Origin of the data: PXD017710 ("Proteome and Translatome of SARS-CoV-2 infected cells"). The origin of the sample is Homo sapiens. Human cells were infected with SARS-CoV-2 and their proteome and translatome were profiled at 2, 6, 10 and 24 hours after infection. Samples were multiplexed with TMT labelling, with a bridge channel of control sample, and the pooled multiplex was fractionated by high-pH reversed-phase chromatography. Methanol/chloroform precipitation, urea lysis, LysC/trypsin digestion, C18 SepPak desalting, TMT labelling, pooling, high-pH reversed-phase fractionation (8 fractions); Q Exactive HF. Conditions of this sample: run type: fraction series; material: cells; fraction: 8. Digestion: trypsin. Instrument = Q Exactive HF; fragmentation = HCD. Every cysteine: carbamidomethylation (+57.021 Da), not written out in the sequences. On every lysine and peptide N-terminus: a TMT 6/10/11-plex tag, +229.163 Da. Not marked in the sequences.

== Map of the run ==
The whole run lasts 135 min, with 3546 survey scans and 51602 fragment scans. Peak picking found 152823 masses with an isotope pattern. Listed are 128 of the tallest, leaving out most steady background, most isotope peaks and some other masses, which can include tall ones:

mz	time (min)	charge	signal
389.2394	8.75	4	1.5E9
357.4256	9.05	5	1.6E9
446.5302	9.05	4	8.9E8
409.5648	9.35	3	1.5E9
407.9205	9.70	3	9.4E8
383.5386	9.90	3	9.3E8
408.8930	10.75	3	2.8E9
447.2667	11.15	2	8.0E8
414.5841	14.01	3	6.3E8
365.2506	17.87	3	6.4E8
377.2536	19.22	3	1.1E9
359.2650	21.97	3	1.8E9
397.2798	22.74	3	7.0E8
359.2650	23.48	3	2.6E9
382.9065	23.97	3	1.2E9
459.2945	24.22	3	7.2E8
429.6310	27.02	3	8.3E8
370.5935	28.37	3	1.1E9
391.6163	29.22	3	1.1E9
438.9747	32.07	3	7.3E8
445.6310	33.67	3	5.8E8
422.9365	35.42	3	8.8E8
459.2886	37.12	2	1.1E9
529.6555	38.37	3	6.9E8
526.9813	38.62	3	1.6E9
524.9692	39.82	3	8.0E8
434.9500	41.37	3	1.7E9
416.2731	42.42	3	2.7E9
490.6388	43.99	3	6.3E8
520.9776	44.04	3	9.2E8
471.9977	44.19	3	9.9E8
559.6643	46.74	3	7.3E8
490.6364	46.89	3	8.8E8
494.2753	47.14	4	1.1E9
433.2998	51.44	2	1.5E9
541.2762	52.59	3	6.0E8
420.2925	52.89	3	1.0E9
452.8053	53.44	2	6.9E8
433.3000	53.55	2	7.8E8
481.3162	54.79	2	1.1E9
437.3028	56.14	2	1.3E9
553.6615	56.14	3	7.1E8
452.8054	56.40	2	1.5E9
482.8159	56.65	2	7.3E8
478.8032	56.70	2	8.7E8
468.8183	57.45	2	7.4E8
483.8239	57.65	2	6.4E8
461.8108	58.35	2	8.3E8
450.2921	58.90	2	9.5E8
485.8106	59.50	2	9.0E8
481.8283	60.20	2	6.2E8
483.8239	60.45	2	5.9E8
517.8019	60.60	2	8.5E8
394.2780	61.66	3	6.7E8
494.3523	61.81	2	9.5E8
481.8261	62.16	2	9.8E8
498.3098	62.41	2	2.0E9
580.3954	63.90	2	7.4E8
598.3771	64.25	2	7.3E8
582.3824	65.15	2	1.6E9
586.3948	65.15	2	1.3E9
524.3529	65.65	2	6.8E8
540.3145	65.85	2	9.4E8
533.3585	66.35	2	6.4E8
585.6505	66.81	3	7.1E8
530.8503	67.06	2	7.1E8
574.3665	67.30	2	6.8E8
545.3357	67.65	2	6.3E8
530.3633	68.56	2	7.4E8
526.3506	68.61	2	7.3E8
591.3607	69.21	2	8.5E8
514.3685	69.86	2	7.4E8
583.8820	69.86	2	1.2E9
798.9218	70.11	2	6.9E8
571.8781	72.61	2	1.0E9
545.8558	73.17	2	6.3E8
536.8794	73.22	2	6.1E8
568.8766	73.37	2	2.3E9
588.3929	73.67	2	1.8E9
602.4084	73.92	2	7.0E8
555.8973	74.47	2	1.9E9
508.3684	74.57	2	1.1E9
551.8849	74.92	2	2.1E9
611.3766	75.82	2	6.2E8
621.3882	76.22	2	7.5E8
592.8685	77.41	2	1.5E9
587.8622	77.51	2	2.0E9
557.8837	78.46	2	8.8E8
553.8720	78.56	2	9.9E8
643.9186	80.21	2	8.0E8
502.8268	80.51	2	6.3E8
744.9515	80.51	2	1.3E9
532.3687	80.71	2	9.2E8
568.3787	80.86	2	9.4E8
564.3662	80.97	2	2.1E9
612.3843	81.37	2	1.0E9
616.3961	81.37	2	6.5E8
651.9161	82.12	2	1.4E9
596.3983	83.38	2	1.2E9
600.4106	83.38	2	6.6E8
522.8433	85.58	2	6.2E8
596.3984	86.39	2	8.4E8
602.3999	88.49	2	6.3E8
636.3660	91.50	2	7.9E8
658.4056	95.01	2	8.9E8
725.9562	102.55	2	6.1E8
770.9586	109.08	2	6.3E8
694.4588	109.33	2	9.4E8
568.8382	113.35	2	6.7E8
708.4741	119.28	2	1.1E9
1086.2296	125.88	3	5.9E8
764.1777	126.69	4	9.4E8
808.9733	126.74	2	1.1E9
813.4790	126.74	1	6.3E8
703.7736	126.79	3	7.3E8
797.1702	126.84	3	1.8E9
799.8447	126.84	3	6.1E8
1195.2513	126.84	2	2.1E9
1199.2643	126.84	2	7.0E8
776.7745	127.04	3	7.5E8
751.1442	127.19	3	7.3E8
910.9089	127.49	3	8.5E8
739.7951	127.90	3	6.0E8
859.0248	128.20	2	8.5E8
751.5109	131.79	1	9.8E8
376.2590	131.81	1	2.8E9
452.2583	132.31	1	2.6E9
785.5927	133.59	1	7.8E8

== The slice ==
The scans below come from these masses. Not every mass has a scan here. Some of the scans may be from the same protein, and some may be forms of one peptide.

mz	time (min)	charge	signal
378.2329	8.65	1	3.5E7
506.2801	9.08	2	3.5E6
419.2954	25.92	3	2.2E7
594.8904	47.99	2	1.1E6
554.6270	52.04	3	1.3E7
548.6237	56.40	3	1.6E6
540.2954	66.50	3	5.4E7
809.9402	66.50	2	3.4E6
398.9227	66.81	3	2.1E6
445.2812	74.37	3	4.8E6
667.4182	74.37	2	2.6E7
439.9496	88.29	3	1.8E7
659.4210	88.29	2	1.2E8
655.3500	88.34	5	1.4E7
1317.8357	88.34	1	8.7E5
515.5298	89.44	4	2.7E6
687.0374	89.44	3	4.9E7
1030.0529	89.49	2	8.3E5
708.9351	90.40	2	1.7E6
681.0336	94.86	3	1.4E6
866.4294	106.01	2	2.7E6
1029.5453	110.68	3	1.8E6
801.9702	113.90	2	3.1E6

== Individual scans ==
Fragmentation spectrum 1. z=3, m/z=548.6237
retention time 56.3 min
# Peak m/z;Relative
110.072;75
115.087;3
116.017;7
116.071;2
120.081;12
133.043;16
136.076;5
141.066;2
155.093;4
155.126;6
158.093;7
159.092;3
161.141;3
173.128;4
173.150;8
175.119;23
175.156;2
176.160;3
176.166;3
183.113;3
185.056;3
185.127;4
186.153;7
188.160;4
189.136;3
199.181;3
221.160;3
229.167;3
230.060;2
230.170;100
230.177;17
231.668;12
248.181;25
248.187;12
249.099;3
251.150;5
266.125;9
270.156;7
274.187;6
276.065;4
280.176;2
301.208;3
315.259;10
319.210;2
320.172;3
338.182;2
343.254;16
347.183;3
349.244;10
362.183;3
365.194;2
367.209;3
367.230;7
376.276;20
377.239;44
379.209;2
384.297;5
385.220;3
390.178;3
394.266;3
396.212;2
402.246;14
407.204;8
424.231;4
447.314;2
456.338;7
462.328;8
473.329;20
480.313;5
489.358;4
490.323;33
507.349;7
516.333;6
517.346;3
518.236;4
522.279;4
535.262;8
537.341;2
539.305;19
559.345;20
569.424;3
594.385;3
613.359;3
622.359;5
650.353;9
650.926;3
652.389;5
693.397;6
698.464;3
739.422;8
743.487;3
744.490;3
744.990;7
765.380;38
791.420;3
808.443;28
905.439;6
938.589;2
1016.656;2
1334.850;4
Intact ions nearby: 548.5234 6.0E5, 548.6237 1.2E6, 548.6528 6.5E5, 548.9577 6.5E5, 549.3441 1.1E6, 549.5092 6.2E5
Ranked matches:
1) FICDAS(-h2o)SLHQVR: 0.90
Protein: Translational activator of cytochrome c oxidase 1 (TACO1, Q9BSH4)
Peak labels: [(230.170, "intact tag"), (110.072, "imm. H"), (377.239, "b1"), (765.380, "b4"), (490.323, "b2"), (808.443, "y7"), (175.119, "y1"), (539.305, "y4"), (133.043, "imm. C(cam)"), (402.246, "y3"), (120.081, "imm. F"), (349.244, "a1"), (266.125, "int HQ"), (650.353, "b3"), (462.328, "a2"), (407.204, "int S(-h2o)SLH"), (739.422, "y6"), (270.156, "y4++"), (158.093, "y1-NH3"), (905.439, "b6"), (274.187, "y2"), (652.389, "y5"), (622.359, "a3"), (251.150, "int LH"), (276.065, "int CD"), (522.279, "y4-NH3"), (385.220, "y3-NH3"), (791.420, "y7-NH3"), (320.172, "int SLH-H2O"), (141.066, "int AS(-h2o)"), (365.194, "int HQV"), (338.182, "int SLH"), (396.212, "y7-NH3++"), (379.209, "int LHQ")]

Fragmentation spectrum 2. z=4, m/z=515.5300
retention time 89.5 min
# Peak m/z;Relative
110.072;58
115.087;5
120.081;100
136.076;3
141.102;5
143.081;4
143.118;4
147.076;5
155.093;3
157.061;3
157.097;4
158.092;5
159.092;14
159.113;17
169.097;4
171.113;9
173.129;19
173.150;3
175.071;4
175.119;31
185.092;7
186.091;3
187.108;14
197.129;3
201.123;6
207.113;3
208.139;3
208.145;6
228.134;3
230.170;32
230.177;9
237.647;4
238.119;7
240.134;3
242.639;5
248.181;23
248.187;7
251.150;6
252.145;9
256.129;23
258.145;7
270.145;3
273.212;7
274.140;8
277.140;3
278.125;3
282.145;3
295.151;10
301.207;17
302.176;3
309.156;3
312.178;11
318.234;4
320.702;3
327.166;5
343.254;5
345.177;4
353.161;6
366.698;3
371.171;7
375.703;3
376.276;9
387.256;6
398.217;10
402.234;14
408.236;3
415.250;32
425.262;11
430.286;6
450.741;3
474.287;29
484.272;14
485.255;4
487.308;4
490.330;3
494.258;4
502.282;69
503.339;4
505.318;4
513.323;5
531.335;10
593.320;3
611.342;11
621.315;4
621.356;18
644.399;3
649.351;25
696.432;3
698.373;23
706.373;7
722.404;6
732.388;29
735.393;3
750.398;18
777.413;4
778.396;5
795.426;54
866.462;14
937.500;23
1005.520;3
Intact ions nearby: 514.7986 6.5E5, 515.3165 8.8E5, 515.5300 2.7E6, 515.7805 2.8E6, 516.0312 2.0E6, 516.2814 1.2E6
Ranked matches:
1) ANSFTVSSVAAPSWLHR: 0.99
Protein: Vigilin (HDLBP, Q00341)
Peak labels: [(120.081, "imm. F"), (502.282, "b3"), (110.072, "imm. H"), (795.426, "y6"), (415.250, "b2"), (230.170, "intact tag"), (175.119, "y1"), (474.287, "a3"), (732.388, "b5-H2O"), (649.351, "b4"), (698.373, "y5"), (256.129, "int APS"), (937.500, "y8"), (173.129, "int TV-CO"), (621.356, "a4"), (750.398, "b5"), (301.207, "b1"), (159.113, "int VS-CO"), (866.462, "y7"), (159.092, "imm. W"), (484.272, "b3-H2O"), (187.108, "int VS"), (611.342, "y4"), (425.262, "y3"), (312.178, "y2"), (398.217, "y6++"), (295.151, "y2-NH3"), (171.113, "int VA"), (274.140, "int VSS"), (258.145, "int SVA"), (185.092, "int PS"), (238.119, "int APS-H2O"), (273.212, "a1"), (371.171, "int PSW"), (387.256, "a2"), (722.404, "a5"), (201.123, "int TV"), (353.161, "int PSW-H2O"), (251.150, "int LH"), (158.092, "y1-NH3"), (141.102, "int AP-CO"), (778.396, "y6-NH3"), (115.087, "int AA-CO"), (147.076, "int SS-CO"), (327.166, "int AAPS"), (175.071, "int SS"), (169.097, "int AP"), (485.255, "b3-NH3"), (777.413, "y6-H2O"), (143.081, "int AA"), (157.097, "int PS-CO"), (143.118, "int VA-CO"), (621.315, "int PSWLH"), (345.177, "int SSVA"), (157.061, "int SS-H2O"), (408.236, "y3-NH3"), (240.134, "int AAP"), (1005.520, "b8-H2O")]

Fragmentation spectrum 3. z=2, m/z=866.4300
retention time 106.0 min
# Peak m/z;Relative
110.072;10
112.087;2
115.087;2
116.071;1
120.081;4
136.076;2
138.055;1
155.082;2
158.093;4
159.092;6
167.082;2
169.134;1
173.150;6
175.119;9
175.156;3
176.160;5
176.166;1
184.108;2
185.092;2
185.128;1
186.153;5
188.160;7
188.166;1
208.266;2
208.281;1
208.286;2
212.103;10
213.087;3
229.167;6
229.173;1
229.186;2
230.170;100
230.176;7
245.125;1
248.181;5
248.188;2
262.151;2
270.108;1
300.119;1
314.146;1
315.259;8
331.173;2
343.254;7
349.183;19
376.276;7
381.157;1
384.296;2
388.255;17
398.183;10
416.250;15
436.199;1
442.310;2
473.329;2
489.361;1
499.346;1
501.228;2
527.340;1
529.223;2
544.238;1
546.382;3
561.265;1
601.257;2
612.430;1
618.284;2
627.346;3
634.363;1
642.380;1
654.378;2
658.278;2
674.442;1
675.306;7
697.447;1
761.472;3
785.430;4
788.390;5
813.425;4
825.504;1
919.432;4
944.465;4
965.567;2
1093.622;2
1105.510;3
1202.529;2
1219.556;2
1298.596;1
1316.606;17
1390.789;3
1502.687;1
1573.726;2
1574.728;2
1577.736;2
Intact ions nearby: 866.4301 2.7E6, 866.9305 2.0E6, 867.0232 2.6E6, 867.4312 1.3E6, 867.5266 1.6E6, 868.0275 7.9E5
Ranked matches:
1) WPNWMIGGPDSSR: 0.99
Protein: Amino acid transporter heavy chain SLC3A1 (SLC3A1, Q07837)
Peak labels: [(230.170, "intact tag"), (349.183, "y3"), (1316.606, "y12"), (388.255, "a1"), (416.250, "b1"), (212.103, "int GGP"), (398.183, "int PNW"), (175.119, "y1"), (675.306, "y7"), (159.092, "imm. W"), (788.390, "y8"), (785.430, "a4"), (919.432, "y9"), (944.465, "b5"), (158.093, "y1-NH3"), (813.425, "b4"), (627.346, "b3"), (1105.510, "y10"), (658.278, "y7-NH3"), (529.223, "int PNWM"), (618.284, "y6"), (331.173, "y3-H2O"), (262.151, "y2"), (601.257, "y6-NH3"), (1202.529, "y11-NH3"), (112.087, "imm. R-NH3"), (1219.556, "y11"), (1298.596, "y12-H2O"), (561.265, "y5"), (300.119, "int PDS"), (245.125, "y2-NH3"), (270.108, "int GPD"), (544.238, "y5-NH3")]
Further peaks fit a co-eluting peptide: LPSLGAGFSQGLK, 2+, precursor 867.02. Ions: y1 376.276, y2 489.361, b3 527.340, y3 546.382, y4 674.442, b5 697.447, y5 761.472, b7 825.504, y7 965.567, y9 1093.622, y12 1390.789

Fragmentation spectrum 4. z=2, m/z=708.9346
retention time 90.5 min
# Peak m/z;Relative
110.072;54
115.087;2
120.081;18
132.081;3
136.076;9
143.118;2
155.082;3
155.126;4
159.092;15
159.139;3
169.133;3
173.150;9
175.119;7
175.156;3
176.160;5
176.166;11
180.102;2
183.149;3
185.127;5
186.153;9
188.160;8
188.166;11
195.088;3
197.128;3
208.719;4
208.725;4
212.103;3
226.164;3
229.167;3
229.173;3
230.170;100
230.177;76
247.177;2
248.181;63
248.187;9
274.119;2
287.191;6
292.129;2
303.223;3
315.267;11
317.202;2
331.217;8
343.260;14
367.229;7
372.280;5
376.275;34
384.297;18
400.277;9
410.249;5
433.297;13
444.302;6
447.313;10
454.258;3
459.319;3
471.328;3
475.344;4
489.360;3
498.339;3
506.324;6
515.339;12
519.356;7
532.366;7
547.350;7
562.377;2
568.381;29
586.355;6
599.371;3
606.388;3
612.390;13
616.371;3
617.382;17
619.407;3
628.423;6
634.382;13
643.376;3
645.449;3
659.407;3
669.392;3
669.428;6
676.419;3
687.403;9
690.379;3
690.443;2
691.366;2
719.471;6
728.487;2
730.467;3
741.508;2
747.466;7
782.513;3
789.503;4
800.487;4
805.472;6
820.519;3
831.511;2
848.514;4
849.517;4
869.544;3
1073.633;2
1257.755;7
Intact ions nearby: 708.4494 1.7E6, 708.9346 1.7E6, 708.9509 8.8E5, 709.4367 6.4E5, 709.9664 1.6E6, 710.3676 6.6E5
Ranked matches:
1) GLWTLPSGK: 0.90
Protein: Non-receptor tyrosine-protein kinase TNK1 (TNK1, Q13470)
Peak labels: [(230.170, "intact tag"), (376.275, "y1"), (617.382, "y4"), (159.092, "imm. W"), (433.297, "y2"), (400.277, "b2"), (687.403, "b4"), (287.191, "b1"), (586.355, "b3"), (372.280, "a2"), (800.487, "b5"), (730.467, "y5"), (669.392, "b4-H2O"), (659.407, "a4"), (599.371, "y4-H2O"), (831.511, "y6")]

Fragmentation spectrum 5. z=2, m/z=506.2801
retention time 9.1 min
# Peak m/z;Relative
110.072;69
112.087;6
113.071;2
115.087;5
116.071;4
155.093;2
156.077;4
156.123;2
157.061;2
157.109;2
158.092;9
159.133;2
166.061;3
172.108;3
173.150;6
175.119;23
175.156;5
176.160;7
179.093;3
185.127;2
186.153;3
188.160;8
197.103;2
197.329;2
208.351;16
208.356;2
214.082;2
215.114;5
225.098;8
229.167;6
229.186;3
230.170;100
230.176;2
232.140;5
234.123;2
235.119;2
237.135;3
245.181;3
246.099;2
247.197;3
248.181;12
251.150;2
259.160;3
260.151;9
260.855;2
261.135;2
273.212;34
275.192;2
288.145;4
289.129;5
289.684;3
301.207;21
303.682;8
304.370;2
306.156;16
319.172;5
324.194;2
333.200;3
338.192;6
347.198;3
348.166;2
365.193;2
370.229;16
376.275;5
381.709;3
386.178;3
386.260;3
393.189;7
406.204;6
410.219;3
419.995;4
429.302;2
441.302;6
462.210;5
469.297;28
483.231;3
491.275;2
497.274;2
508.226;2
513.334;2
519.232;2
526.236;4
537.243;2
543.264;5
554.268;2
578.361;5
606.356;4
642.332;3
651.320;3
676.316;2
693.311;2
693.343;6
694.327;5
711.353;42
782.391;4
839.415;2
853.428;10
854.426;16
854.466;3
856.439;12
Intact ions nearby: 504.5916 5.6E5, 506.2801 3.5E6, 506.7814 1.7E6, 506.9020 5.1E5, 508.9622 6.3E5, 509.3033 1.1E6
Ranked matches:
1) AS(-h2o)VHSSGR: 0.90
Protein: FACT complex subunit SPT16 (SUPT16H, Q9Y5B9)
Peak labels: [(230.170, "intact tag"), (110.072, "imm. H"), (711.353, "y7"), (273.212, "a1"), (469.297, "b3"), (175.119, "y1"), (301.207, "b1"), (370.229, "b2"), (306.156, "int S(-h2o)VH"), (158.092, "y1-NH3"), (225.098, "int HS"), (303.682, "b4++"), (393.189, "int S(-h2o)VHS"), (441.302, "a3"), (406.204, "y4"), (338.192, "b5-H2O++"), (693.343, "y7-H2O"), (112.087, "imm. R-NH3"), (543.264, "y5"), (215.114, "y2-NH3"), (232.140, "y2"), (319.172, "y3"), (578.361, "a4"), (694.327, "y7-NH3"), (526.236, "y5-NH3"), (288.145, "int S(-h2o)VH-H2O"), (606.356, "b4"), (237.135, "int VH"), (642.332, "y6"), (381.709, "b6-H2O++"), (410.219, "b7-H2O++"), (347.198, "b5++"), (497.274, "parent-H2O++"), (157.109, "y1-H2O"), (197.103, "int HS-CO")]

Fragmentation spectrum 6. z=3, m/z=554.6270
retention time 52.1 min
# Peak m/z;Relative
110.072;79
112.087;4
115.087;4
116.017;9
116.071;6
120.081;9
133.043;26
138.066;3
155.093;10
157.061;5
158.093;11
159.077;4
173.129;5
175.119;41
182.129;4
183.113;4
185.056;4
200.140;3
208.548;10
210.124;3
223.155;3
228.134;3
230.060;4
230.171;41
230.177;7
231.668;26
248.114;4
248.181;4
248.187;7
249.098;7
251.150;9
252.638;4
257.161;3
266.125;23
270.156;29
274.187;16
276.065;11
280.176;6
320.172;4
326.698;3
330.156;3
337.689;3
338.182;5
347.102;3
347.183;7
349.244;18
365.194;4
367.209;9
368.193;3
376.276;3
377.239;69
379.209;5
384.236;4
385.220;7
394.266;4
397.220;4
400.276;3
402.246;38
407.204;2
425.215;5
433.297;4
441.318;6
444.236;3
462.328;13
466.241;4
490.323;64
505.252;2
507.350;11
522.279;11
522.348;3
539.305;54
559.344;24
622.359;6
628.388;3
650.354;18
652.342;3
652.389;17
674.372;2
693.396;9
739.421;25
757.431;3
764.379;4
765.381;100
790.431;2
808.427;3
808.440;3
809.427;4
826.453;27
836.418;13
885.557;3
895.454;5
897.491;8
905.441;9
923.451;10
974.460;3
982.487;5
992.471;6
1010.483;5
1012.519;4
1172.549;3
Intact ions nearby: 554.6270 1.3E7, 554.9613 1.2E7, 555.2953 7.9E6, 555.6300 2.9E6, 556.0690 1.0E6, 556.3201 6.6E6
Compared with scan 1, this peptide measures about 18.01 Da heavier. Recurring here: scan 1's b4, y1, y2, y3, y4, y4++, y5 and y6. Moved by the same mass: that scan's b6 to 923.451, y7 to 826.453.
Ranked matches:
1) FICDASSLHQVR: 0.99
Protein: Translational activator of cytochrome c oxidase 1 (TACO1, Q9BSH4)
Peak labels: [(765.381, "b4"), (110.072, "imm. H"), (377.239, "b1"), (490.323, "b2"), (539.305, "y4"), (175.119, "y1"), (230.171, "intact tag"), (402.246, "y3"), (270.156, "y4++"), (826.453, "y7"), (133.043, "imm. C(cam)"), (739.421, "y6"), (266.125, "int HQ"), (349.244, "a1"), (650.354, "b3"), (652.389, "y5"), (274.187, "y2"), (462.328, "a2"), (836.418, "b5"), (276.065, "int CD"), (158.093, "y1-NH3"), (522.279, "y4-NH3"), (923.451, "b6"), (251.150, "int LH"), (120.081, "imm. F"), (905.441, "b6-H2O"), (897.491, "y8"), (385.220, "y3-NH3"), (992.471, "b7-H2O"), (622.359, "a3"), (338.182, "int SLH"), (379.209, "int LHQ"), (1010.483, "b7"), (895.454, "a6"), (425.215, "int SSLH"), (982.487, "a7"), (320.172, "int SLH-H2O"), (365.194, "int HQV"), (466.241, "int SLHQ"), (384.236, "y3-H2O"), (159.077, "int AS"), (1012.519, "y9"), (112.087, "imm. R-NH3"), (809.427, "y7-NH3"), (257.161, "y2-NH3"), (223.155, "int LH-CO"), (200.140, "int QV-CO"), (228.134, "int QV"), (347.102, "int CDA"), (1172.549, "y10"), (808.440, "y7-H2O"), (326.698, "y5++"), (808.427, "a5")]

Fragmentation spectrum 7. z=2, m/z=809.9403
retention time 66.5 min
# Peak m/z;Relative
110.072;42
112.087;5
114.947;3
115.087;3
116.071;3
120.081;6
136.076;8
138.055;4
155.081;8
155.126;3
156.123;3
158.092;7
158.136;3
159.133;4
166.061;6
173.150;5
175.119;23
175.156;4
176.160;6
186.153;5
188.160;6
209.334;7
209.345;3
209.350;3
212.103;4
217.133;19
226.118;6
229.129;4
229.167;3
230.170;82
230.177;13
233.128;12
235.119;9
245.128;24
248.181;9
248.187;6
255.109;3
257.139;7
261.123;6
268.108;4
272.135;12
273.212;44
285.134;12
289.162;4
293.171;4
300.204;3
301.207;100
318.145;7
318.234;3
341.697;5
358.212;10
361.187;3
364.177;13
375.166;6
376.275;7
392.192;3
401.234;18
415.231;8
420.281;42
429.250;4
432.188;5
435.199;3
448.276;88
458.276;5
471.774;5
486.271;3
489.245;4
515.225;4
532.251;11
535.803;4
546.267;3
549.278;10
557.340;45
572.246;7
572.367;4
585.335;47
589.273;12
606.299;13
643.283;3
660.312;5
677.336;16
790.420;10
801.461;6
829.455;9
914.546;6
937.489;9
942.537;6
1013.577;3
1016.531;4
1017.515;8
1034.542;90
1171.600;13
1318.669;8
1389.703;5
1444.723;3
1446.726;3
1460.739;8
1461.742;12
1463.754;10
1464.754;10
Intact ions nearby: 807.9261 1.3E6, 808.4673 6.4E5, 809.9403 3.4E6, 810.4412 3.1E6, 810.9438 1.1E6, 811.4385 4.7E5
Ranked matches:
1) AFHPFIAGPYNR: 0.99
Protein: Vigilin (HDLBP, Q00341)
Peak labels: [(301.207, "b1"), (1034.542, "y9"), (448.276, "b2"), (230.170, "intact tag"), (585.335, "b3"), (557.340, "a3"), (273.212, "a1"), (420.281, "a2"), (110.072, "imm. H"), (245.128, "int PF"), (175.119, "y1"), (217.133, "int PF-CO"), (677.336, "y6"), (1171.600, "y10"), (606.299, "y5"), (233.128, "int PY-CO"), (272.135, "y2-NH3"), (285.134, "int FH"), (589.273, "y5-NH3"), (532.251, "y4-NH3"), (790.420, "y7"), (358.212, "int PFI"), (549.278, "y4"), (829.455, "b5"), (235.119, "int HP"), (937.489, "y8"), (1318.669, "y11"), (1017.515, "y9-NH3"), (155.081, "int GP"), (136.076, "imm. Y"), (158.092, "y1-NH3"), (257.139, "int FH-CO"), (318.145, "int GPY"), (801.461, "a5"), (375.166, "int PYN"), (226.118, "int AGP"), (914.546, "a6"), (942.537, "b6"), (120.081, "imm. F"), (261.123, "int PY"), (432.188, "int GPYN"), (660.312, "y6-NH3"), (112.087, "imm. R-NH3"), (471.774, "b6++"), (289.162, "y2"), (535.803, "b8++"), (429.250, "int PFIA"), (1013.577, "b7"), (435.199, "y3-NH3"), (486.271, "int PFIAG")]

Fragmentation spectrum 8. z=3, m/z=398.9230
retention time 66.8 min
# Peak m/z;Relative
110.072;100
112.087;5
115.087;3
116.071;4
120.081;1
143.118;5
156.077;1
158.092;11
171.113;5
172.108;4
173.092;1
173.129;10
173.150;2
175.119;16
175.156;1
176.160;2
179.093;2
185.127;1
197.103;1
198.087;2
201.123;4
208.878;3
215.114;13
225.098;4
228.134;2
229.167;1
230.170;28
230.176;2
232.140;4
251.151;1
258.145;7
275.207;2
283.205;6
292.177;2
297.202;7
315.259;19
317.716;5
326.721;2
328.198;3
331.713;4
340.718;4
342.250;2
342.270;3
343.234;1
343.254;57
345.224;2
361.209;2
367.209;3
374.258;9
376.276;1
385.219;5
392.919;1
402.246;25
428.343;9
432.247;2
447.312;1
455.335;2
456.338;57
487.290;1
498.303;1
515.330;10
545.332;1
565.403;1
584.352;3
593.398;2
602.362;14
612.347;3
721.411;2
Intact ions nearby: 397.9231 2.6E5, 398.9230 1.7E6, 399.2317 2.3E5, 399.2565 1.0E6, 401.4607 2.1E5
Ranked matches:
1) LLHSLGLGR: 0.99
Protein: Zinc transporter ZIP5 (SLC39A5, Q6ZMH5)
Peak labels: [(110.072, "imm. H"), (343.254, "b1"), (456.338, "b2"), (230.170, "intact tag"), (402.246, "y4"), (315.259, "a1"), (175.119, "y1"), (602.362, "y6"), (215.114, "y2-NH3"), (158.092, "y1-NH3"), (173.129, "int SL-CO"), (515.330, "y5"), (428.343, "a2"), (297.202, "b3++"), (258.145, "int SLG"), (143.118, "int LG-CO"), (385.219, "y4-NH3"), (171.113, "int LG"), (112.087, "imm. R-NH3"), (331.713, "b4-H2O++"), (232.140, "y2"), (225.098, "int HS"), (340.718, "b4++"), (201.123, "int SL"), (328.198, "y3-NH3"), (584.352, "y6-H2O"), (345.224, "y3"), (593.398, "b3"), (361.209, "y7-H2O++"), (228.134, "int GLG"), (721.411, "y7-H2O"), (565.403, "a3"), (251.151, "int LH"), (392.919, "parent-H2O+++"), (498.303, "y5-NH3"), (197.103, "int HS-CO")]

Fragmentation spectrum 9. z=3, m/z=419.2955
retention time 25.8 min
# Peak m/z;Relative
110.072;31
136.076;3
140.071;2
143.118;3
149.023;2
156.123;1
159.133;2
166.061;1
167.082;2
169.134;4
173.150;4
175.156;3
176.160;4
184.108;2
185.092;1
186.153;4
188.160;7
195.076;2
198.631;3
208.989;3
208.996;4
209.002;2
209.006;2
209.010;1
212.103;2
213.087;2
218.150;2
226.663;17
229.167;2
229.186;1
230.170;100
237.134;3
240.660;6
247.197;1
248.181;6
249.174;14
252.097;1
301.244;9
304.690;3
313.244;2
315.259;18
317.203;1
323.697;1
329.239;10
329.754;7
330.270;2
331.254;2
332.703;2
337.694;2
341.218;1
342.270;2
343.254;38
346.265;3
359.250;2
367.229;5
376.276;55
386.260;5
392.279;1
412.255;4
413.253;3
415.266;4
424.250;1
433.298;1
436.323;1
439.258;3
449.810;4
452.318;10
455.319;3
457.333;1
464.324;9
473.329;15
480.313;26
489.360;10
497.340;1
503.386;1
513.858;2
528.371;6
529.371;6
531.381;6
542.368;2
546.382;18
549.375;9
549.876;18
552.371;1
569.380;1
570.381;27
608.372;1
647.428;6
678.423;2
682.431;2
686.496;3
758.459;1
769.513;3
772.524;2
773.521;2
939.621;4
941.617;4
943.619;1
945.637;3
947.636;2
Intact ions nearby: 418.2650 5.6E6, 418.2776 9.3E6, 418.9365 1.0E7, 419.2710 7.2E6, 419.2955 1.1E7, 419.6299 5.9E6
Ranked matches: not identified

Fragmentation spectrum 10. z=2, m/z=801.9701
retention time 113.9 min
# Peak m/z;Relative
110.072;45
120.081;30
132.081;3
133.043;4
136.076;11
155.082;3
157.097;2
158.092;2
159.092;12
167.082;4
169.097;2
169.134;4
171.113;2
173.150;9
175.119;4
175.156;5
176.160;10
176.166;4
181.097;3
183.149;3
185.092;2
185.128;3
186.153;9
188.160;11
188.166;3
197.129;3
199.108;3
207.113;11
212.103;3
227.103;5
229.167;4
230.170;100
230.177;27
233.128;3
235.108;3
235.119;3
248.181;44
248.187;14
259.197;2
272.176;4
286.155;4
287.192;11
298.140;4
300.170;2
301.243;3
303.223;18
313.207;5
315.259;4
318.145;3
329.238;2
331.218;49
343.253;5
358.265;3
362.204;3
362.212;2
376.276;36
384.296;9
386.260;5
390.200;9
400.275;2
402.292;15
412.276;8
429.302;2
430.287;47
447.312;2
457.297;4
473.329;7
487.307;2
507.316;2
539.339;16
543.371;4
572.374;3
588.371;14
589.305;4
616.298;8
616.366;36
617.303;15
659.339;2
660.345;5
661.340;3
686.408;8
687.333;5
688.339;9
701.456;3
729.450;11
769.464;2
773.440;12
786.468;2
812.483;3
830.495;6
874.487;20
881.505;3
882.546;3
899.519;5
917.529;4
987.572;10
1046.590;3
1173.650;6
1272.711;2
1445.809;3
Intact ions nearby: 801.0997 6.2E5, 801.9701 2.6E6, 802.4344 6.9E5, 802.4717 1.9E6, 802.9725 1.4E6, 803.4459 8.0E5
Ranked matches:
1) TVWITSFYK: 0.99
Protein: Amino acid transporter heavy chain SLC3A1 (SLC3A1, Q07837)
Peak labels: [(230.170, "intact tag"), (331.218, "b1"), (430.287, "b2"), (376.276, "y1"), (616.366, "b3"), (120.081, "imm. F"), (874.487, "y5"), (303.223, "a1"), (539.339, "y2"), (402.292, "a2"), (588.371, "a3"), (773.440, "y4"), (159.092, "imm. W"), (729.450, "b4"), (207.113, "int SF-CO"), (136.076, "imm. Y"), (987.572, "y6"), (412.276, "b2-H2O"), (686.408, "y3"), (830.495, "b5"), (1173.650, "y7"), (899.519, "b6-H2O"), (917.529, "b6"), (286.155, "int VW"), (272.176, "int WI-CO"), (1046.590, "b7-H2O"), (358.265, "y1-H2O"), (235.108, "int SF"), (701.456, "a4"), (812.483, "b5-H2O"), (1272.711, "y8"), (300.170, "int WI")]

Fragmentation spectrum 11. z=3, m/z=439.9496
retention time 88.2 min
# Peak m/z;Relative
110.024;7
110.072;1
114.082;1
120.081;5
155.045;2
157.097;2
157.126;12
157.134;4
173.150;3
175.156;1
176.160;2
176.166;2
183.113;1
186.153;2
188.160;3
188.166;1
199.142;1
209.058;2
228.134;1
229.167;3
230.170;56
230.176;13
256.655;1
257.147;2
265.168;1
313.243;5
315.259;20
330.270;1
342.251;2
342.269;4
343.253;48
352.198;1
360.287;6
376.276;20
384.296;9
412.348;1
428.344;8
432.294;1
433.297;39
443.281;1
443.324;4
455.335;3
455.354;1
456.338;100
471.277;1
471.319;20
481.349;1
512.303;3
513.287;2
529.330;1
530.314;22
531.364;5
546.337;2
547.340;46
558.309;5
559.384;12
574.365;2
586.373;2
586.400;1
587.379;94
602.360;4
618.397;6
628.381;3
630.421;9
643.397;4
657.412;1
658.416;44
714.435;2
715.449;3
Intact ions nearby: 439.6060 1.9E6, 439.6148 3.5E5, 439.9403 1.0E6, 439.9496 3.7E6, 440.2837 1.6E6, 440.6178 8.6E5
Ranked matches:
1) ILMAINGK: 0.99
Protein: Membrane-associated progesterone receptor component 1 (PGRMC1, O00264)
Peak labels: [(456.338, "b2"), (587.379, "b3"), (230.170, "intact tag"), (343.253, "b1"), (547.340, "y3"), (658.416, "b4"), (433.297, "y2"), (530.314, "y3-NH3"), (376.276, "y1"), (315.259, "a1"), (559.384, "a3"), (630.421, "a4"), (428.344, "a2"), (643.397, "y4-NH3"), (714.435, "y5-NH3"), (228.134, "int IN"), (529.330, "y3-H2O")]

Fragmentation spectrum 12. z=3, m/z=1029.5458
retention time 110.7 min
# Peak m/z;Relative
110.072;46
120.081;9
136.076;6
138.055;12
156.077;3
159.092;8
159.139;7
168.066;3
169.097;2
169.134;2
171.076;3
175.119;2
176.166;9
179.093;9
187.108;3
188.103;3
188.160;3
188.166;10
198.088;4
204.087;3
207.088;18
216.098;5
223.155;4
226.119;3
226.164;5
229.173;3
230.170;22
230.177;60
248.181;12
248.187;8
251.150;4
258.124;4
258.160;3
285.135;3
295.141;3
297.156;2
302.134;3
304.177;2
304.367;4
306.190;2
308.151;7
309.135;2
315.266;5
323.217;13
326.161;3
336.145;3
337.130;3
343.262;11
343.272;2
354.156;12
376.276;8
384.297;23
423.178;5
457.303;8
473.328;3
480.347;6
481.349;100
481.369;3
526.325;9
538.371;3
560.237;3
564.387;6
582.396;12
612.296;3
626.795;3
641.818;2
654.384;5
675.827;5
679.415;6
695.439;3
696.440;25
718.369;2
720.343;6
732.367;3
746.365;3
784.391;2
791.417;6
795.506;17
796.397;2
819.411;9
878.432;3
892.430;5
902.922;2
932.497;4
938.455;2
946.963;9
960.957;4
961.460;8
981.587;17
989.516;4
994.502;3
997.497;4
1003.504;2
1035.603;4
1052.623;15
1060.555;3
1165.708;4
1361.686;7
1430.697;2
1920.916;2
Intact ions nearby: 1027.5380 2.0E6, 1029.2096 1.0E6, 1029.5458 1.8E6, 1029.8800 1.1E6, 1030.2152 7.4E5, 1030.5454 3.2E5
Ranked matches: none found

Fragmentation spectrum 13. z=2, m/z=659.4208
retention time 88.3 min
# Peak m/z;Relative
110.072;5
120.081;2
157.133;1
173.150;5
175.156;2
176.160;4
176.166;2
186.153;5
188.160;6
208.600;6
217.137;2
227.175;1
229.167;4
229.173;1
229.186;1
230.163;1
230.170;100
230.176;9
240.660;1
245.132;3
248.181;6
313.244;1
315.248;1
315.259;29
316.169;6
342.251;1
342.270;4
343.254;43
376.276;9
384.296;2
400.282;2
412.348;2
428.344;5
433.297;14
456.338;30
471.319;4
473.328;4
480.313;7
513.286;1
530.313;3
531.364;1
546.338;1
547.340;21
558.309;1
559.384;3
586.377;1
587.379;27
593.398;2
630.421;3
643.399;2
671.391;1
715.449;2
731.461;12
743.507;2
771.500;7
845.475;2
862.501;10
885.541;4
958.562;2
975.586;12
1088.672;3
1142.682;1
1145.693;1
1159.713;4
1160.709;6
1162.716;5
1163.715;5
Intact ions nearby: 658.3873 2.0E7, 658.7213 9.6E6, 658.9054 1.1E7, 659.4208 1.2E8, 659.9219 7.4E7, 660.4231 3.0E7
The same neutral mass as scan 11, in a different charge state and at about the same time. Shared peaks include that scan's b1, b2, b3, y1, y2 and y3.
Ranked matches:
1) ILMAINGK: 0.99
Protein: Membrane-associated progesterone receptor component 1 (PGRMC1, O00264)
Peak labels: [(230.170, "intact tag"), (343.254, "b1"), (456.338, "b2"), (315.259, "a1"), (587.379, "b3"), (547.340, "y3"), (433.297, "y2"), (731.461, "y5"), (975.586, "y7"), (862.501, "y6"), (376.276, "y1"), (771.500, "b5"), (316.169, "int LMA"), (428.344, "a2"), (885.541, "b6"), (559.384, "a3"), (245.132, "int LM"), (530.313, "y3-NH3"), (743.507, "a5"), (217.137, "int LM-CO"), (958.562, "y7-NH3"), (845.475, "y6-NH3"), (643.399, "y4-NH3")]

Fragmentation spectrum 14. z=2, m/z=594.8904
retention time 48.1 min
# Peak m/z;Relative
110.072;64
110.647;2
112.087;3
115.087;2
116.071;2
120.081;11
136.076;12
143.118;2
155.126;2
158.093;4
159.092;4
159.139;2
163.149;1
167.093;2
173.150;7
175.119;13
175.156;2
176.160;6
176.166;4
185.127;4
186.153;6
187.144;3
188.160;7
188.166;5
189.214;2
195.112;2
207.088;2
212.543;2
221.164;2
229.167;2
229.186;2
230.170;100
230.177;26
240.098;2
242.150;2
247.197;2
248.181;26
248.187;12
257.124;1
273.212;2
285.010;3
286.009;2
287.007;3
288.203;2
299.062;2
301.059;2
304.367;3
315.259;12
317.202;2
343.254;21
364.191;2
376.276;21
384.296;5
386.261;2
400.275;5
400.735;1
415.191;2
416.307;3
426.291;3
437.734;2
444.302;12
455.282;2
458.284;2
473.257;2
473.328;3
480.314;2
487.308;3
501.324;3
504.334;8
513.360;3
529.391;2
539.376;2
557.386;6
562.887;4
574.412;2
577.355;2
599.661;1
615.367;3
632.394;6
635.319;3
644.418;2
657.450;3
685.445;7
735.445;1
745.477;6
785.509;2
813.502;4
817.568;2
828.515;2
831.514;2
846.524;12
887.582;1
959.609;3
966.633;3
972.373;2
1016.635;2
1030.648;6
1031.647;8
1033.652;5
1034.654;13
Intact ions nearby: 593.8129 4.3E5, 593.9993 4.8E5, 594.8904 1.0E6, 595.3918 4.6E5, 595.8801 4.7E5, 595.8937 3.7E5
Ranked matches:
1) ITLAGQK: 0.55
Protein: Zinc finger B-box domain-containing protein 1 (ZBBX, A8MT70), if the peptide is right
Peak labels: [(230.170, "intact tag"), (376.276, "y1"), (343.254, "b1"), (846.524, "y6"), (444.302, "b2"), (315.259, "a1"), (504.334, "y2"), (685.445, "b5"), (557.386, "b3"), (632.394, "y4"), (745.477, "y5"), (813.502, "b6"), (487.308, "y2-NH3"), (416.307, "a2"), (657.450, "a5"), (615.367, "y4-NH3"), (426.291, "b2-H2O"), (785.509, "a6"), (529.391, "a3"), (242.150, "int LAG"), (539.376, "b3-H2O"), (828.515, "y6-H2O"), (257.124, "int AGQ")]

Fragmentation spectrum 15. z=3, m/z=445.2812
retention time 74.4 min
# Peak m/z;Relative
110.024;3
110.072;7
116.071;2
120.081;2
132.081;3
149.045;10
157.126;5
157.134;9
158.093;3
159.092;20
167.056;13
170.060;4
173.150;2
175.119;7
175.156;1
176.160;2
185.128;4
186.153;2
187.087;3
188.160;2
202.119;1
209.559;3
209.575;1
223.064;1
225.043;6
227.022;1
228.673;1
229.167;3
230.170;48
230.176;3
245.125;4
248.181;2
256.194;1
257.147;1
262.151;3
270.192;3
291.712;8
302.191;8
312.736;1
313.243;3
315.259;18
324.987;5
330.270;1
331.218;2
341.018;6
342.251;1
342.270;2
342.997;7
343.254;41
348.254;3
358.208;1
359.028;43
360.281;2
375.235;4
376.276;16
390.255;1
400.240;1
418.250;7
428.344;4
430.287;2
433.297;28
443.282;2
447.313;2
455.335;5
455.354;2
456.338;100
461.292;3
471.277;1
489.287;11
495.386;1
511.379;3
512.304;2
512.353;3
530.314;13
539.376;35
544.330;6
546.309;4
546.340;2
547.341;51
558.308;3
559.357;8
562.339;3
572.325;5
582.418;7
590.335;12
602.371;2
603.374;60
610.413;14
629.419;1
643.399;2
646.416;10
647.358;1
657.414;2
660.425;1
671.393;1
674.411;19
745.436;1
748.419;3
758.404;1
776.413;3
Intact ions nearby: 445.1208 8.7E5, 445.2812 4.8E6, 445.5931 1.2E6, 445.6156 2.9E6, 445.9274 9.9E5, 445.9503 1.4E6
Relative to scan 13, the neutral mass is about 15.99 Da heavier. Recurring here: scan 13's b1, b2, y1, y2 and y3. Moved by the same mass: scan 13's b3 to 603.374.
Ranked matches:
1) ILM(ox)AINGK: 0.99
Protein: Membrane-associated progesterone receptor component 1 (PGRMC1, O00264)
Peak labels: [(456.338, "b2"), (603.374, "b3"), (547.341, "y3"), (230.170, "intact tag"), (343.254, "b1"), (539.376, "b3-CH4SO"), (433.297, "y2"), (674.411, "b4"), (315.259, "a1"), (376.276, "y1"), (610.413, "b4-CH4SO"), (530.314, "y3-NH3"), (646.416, "a4"), (157.134, "int AI-CO"), (428.344, "a2"), (185.128, "int AI"), (643.399, "y4-NH3"), (660.425, "y4")]

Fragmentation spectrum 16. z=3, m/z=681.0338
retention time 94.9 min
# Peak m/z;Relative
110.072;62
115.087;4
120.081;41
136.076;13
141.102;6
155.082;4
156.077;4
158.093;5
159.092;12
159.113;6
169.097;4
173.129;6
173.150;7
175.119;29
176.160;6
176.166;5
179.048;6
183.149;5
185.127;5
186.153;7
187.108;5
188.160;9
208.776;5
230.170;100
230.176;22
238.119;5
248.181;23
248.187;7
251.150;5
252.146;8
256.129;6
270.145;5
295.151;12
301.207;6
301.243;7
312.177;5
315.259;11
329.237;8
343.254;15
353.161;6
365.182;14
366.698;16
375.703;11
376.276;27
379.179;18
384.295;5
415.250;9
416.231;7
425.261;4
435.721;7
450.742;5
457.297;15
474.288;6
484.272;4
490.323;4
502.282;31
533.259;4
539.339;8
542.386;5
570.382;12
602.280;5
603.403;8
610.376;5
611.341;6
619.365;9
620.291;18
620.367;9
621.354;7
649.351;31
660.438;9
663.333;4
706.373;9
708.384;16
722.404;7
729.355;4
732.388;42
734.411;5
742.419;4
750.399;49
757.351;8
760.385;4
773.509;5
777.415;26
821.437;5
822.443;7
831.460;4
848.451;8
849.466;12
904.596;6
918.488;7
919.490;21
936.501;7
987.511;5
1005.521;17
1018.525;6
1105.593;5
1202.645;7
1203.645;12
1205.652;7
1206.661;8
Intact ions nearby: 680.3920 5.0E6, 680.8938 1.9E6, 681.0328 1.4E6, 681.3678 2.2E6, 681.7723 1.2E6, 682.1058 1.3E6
Against scan 2, this peptide measures about 18.01 Da lighter. The peaks in common include scan 2's b2, b3, b4, b5, y1, y2, y3 and y4. Shifted by that mass: that scan's y6 to 777.415, y7 to 848.451, y8 to 919.490.
Ranked matches:
1) ANSFTVSSVAAPS(-h2o)WLHR: 0.90
Protein: Vigilin (HDLBP, Q00341)
Peak labels: [(230.170, "intact tag"), (110.072, "imm. H"), (750.399, "b5"), (732.388, "b5-H2O"), (120.081, "imm. F"), (649.351, "b4"), (502.282, "b3"), (175.119, "y1"), (777.415, "y6"), (919.490, "y8"), (1005.521, "b8-H2O"), (849.466, "b6"), (159.092, "imm. W"), (295.151, "y2-NH3"), (415.250, "b2"), (848.451, "y7"), (722.404, "a5"), (621.354, "a4"), (918.488, "b7-H2O"), (936.501, "b7"), (353.161, "int PS(-h2o)W"), (301.207, "b1"), (141.102, "int AP-CO"), (611.341, "y4"), (474.288, "a3"), (159.113, "int VS-CO"), (251.150, "int LH"), (187.108, "int VS"), (158.093, "y1-NH3"), (1105.593, "y10"), (312.177, "y2"), (238.119, "int APS(-h2o)"), (663.333, "y5-NH3"), (484.272, "b3-H2O"), (425.261, "y3"), (169.097, "int AP"), (831.460, "b6-H2O"), (760.385, "y6-NH3")]

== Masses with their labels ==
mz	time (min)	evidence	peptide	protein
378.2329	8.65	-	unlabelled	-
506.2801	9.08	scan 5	AS(-h2o)VHSSGR	SUPT16H
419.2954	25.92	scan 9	unlabelled	-
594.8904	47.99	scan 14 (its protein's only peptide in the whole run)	ITLAGQK (uncertain)	ZBBX, if the peptide is right (rests on one peptide)
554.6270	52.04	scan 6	FICDASSLHQVR	TACO1
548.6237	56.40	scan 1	FICDAS(-h2o)SLHQVR	TACO1
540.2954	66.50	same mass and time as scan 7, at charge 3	AFHPFIAGPYNR	HDLBP
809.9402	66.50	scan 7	AFHPFIAGPYNR	HDLBP
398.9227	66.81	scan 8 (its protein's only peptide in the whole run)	LLHSLGLGR	SLC39A5 (rests on one peptide)
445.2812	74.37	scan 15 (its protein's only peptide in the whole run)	ILM(ox)AINGK	PGRMC1 (rests on one peptide)
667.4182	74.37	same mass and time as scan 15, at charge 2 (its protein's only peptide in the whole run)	ILM(ox)AINGK	PGRMC1 (rests on one peptide)
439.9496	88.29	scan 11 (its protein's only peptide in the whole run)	ILMAINGK	PGRMC1 (rests on one peptide)
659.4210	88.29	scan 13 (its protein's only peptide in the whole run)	ILMAINGK	PGRMC1 (rests on one peptide)
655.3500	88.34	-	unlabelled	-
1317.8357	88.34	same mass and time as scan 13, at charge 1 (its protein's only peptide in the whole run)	ILMAINGK	PGRMC1 (rests on one peptide)
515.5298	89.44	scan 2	ANSFTVSSVAAPSWLHR	HDLBP
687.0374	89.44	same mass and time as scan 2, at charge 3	ANSFTVSSVAAPSWLHR	HDLBP
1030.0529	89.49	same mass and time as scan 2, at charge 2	ANSFTVSSVAAPSWLHR	HDLBP
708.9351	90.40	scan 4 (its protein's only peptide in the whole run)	GLWTLPSGK	TNK1 (rests on one peptide)
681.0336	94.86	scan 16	ANSFTVSSVAAPS(-h2o)WLHR	HDLBP
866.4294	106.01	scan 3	WPNWMIGGPDSSR	SLC3A1
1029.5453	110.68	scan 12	unlabelled	-
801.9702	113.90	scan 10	TVWITSFYK	SLC3A1

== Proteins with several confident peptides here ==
- Scans 2, 7 and 16: 2 peptides of Vigilin (HDLBP, Q00341). These scans cover residues 232-243 and 361-377 of its 1268 residues.
- Scans 3 and 10: 2 peptides of Amino acid transporter heavy chain SLC3A1 (SLC3A1, Q07837). These scans cover residues 159-167 and 440-452 of its 685 residues.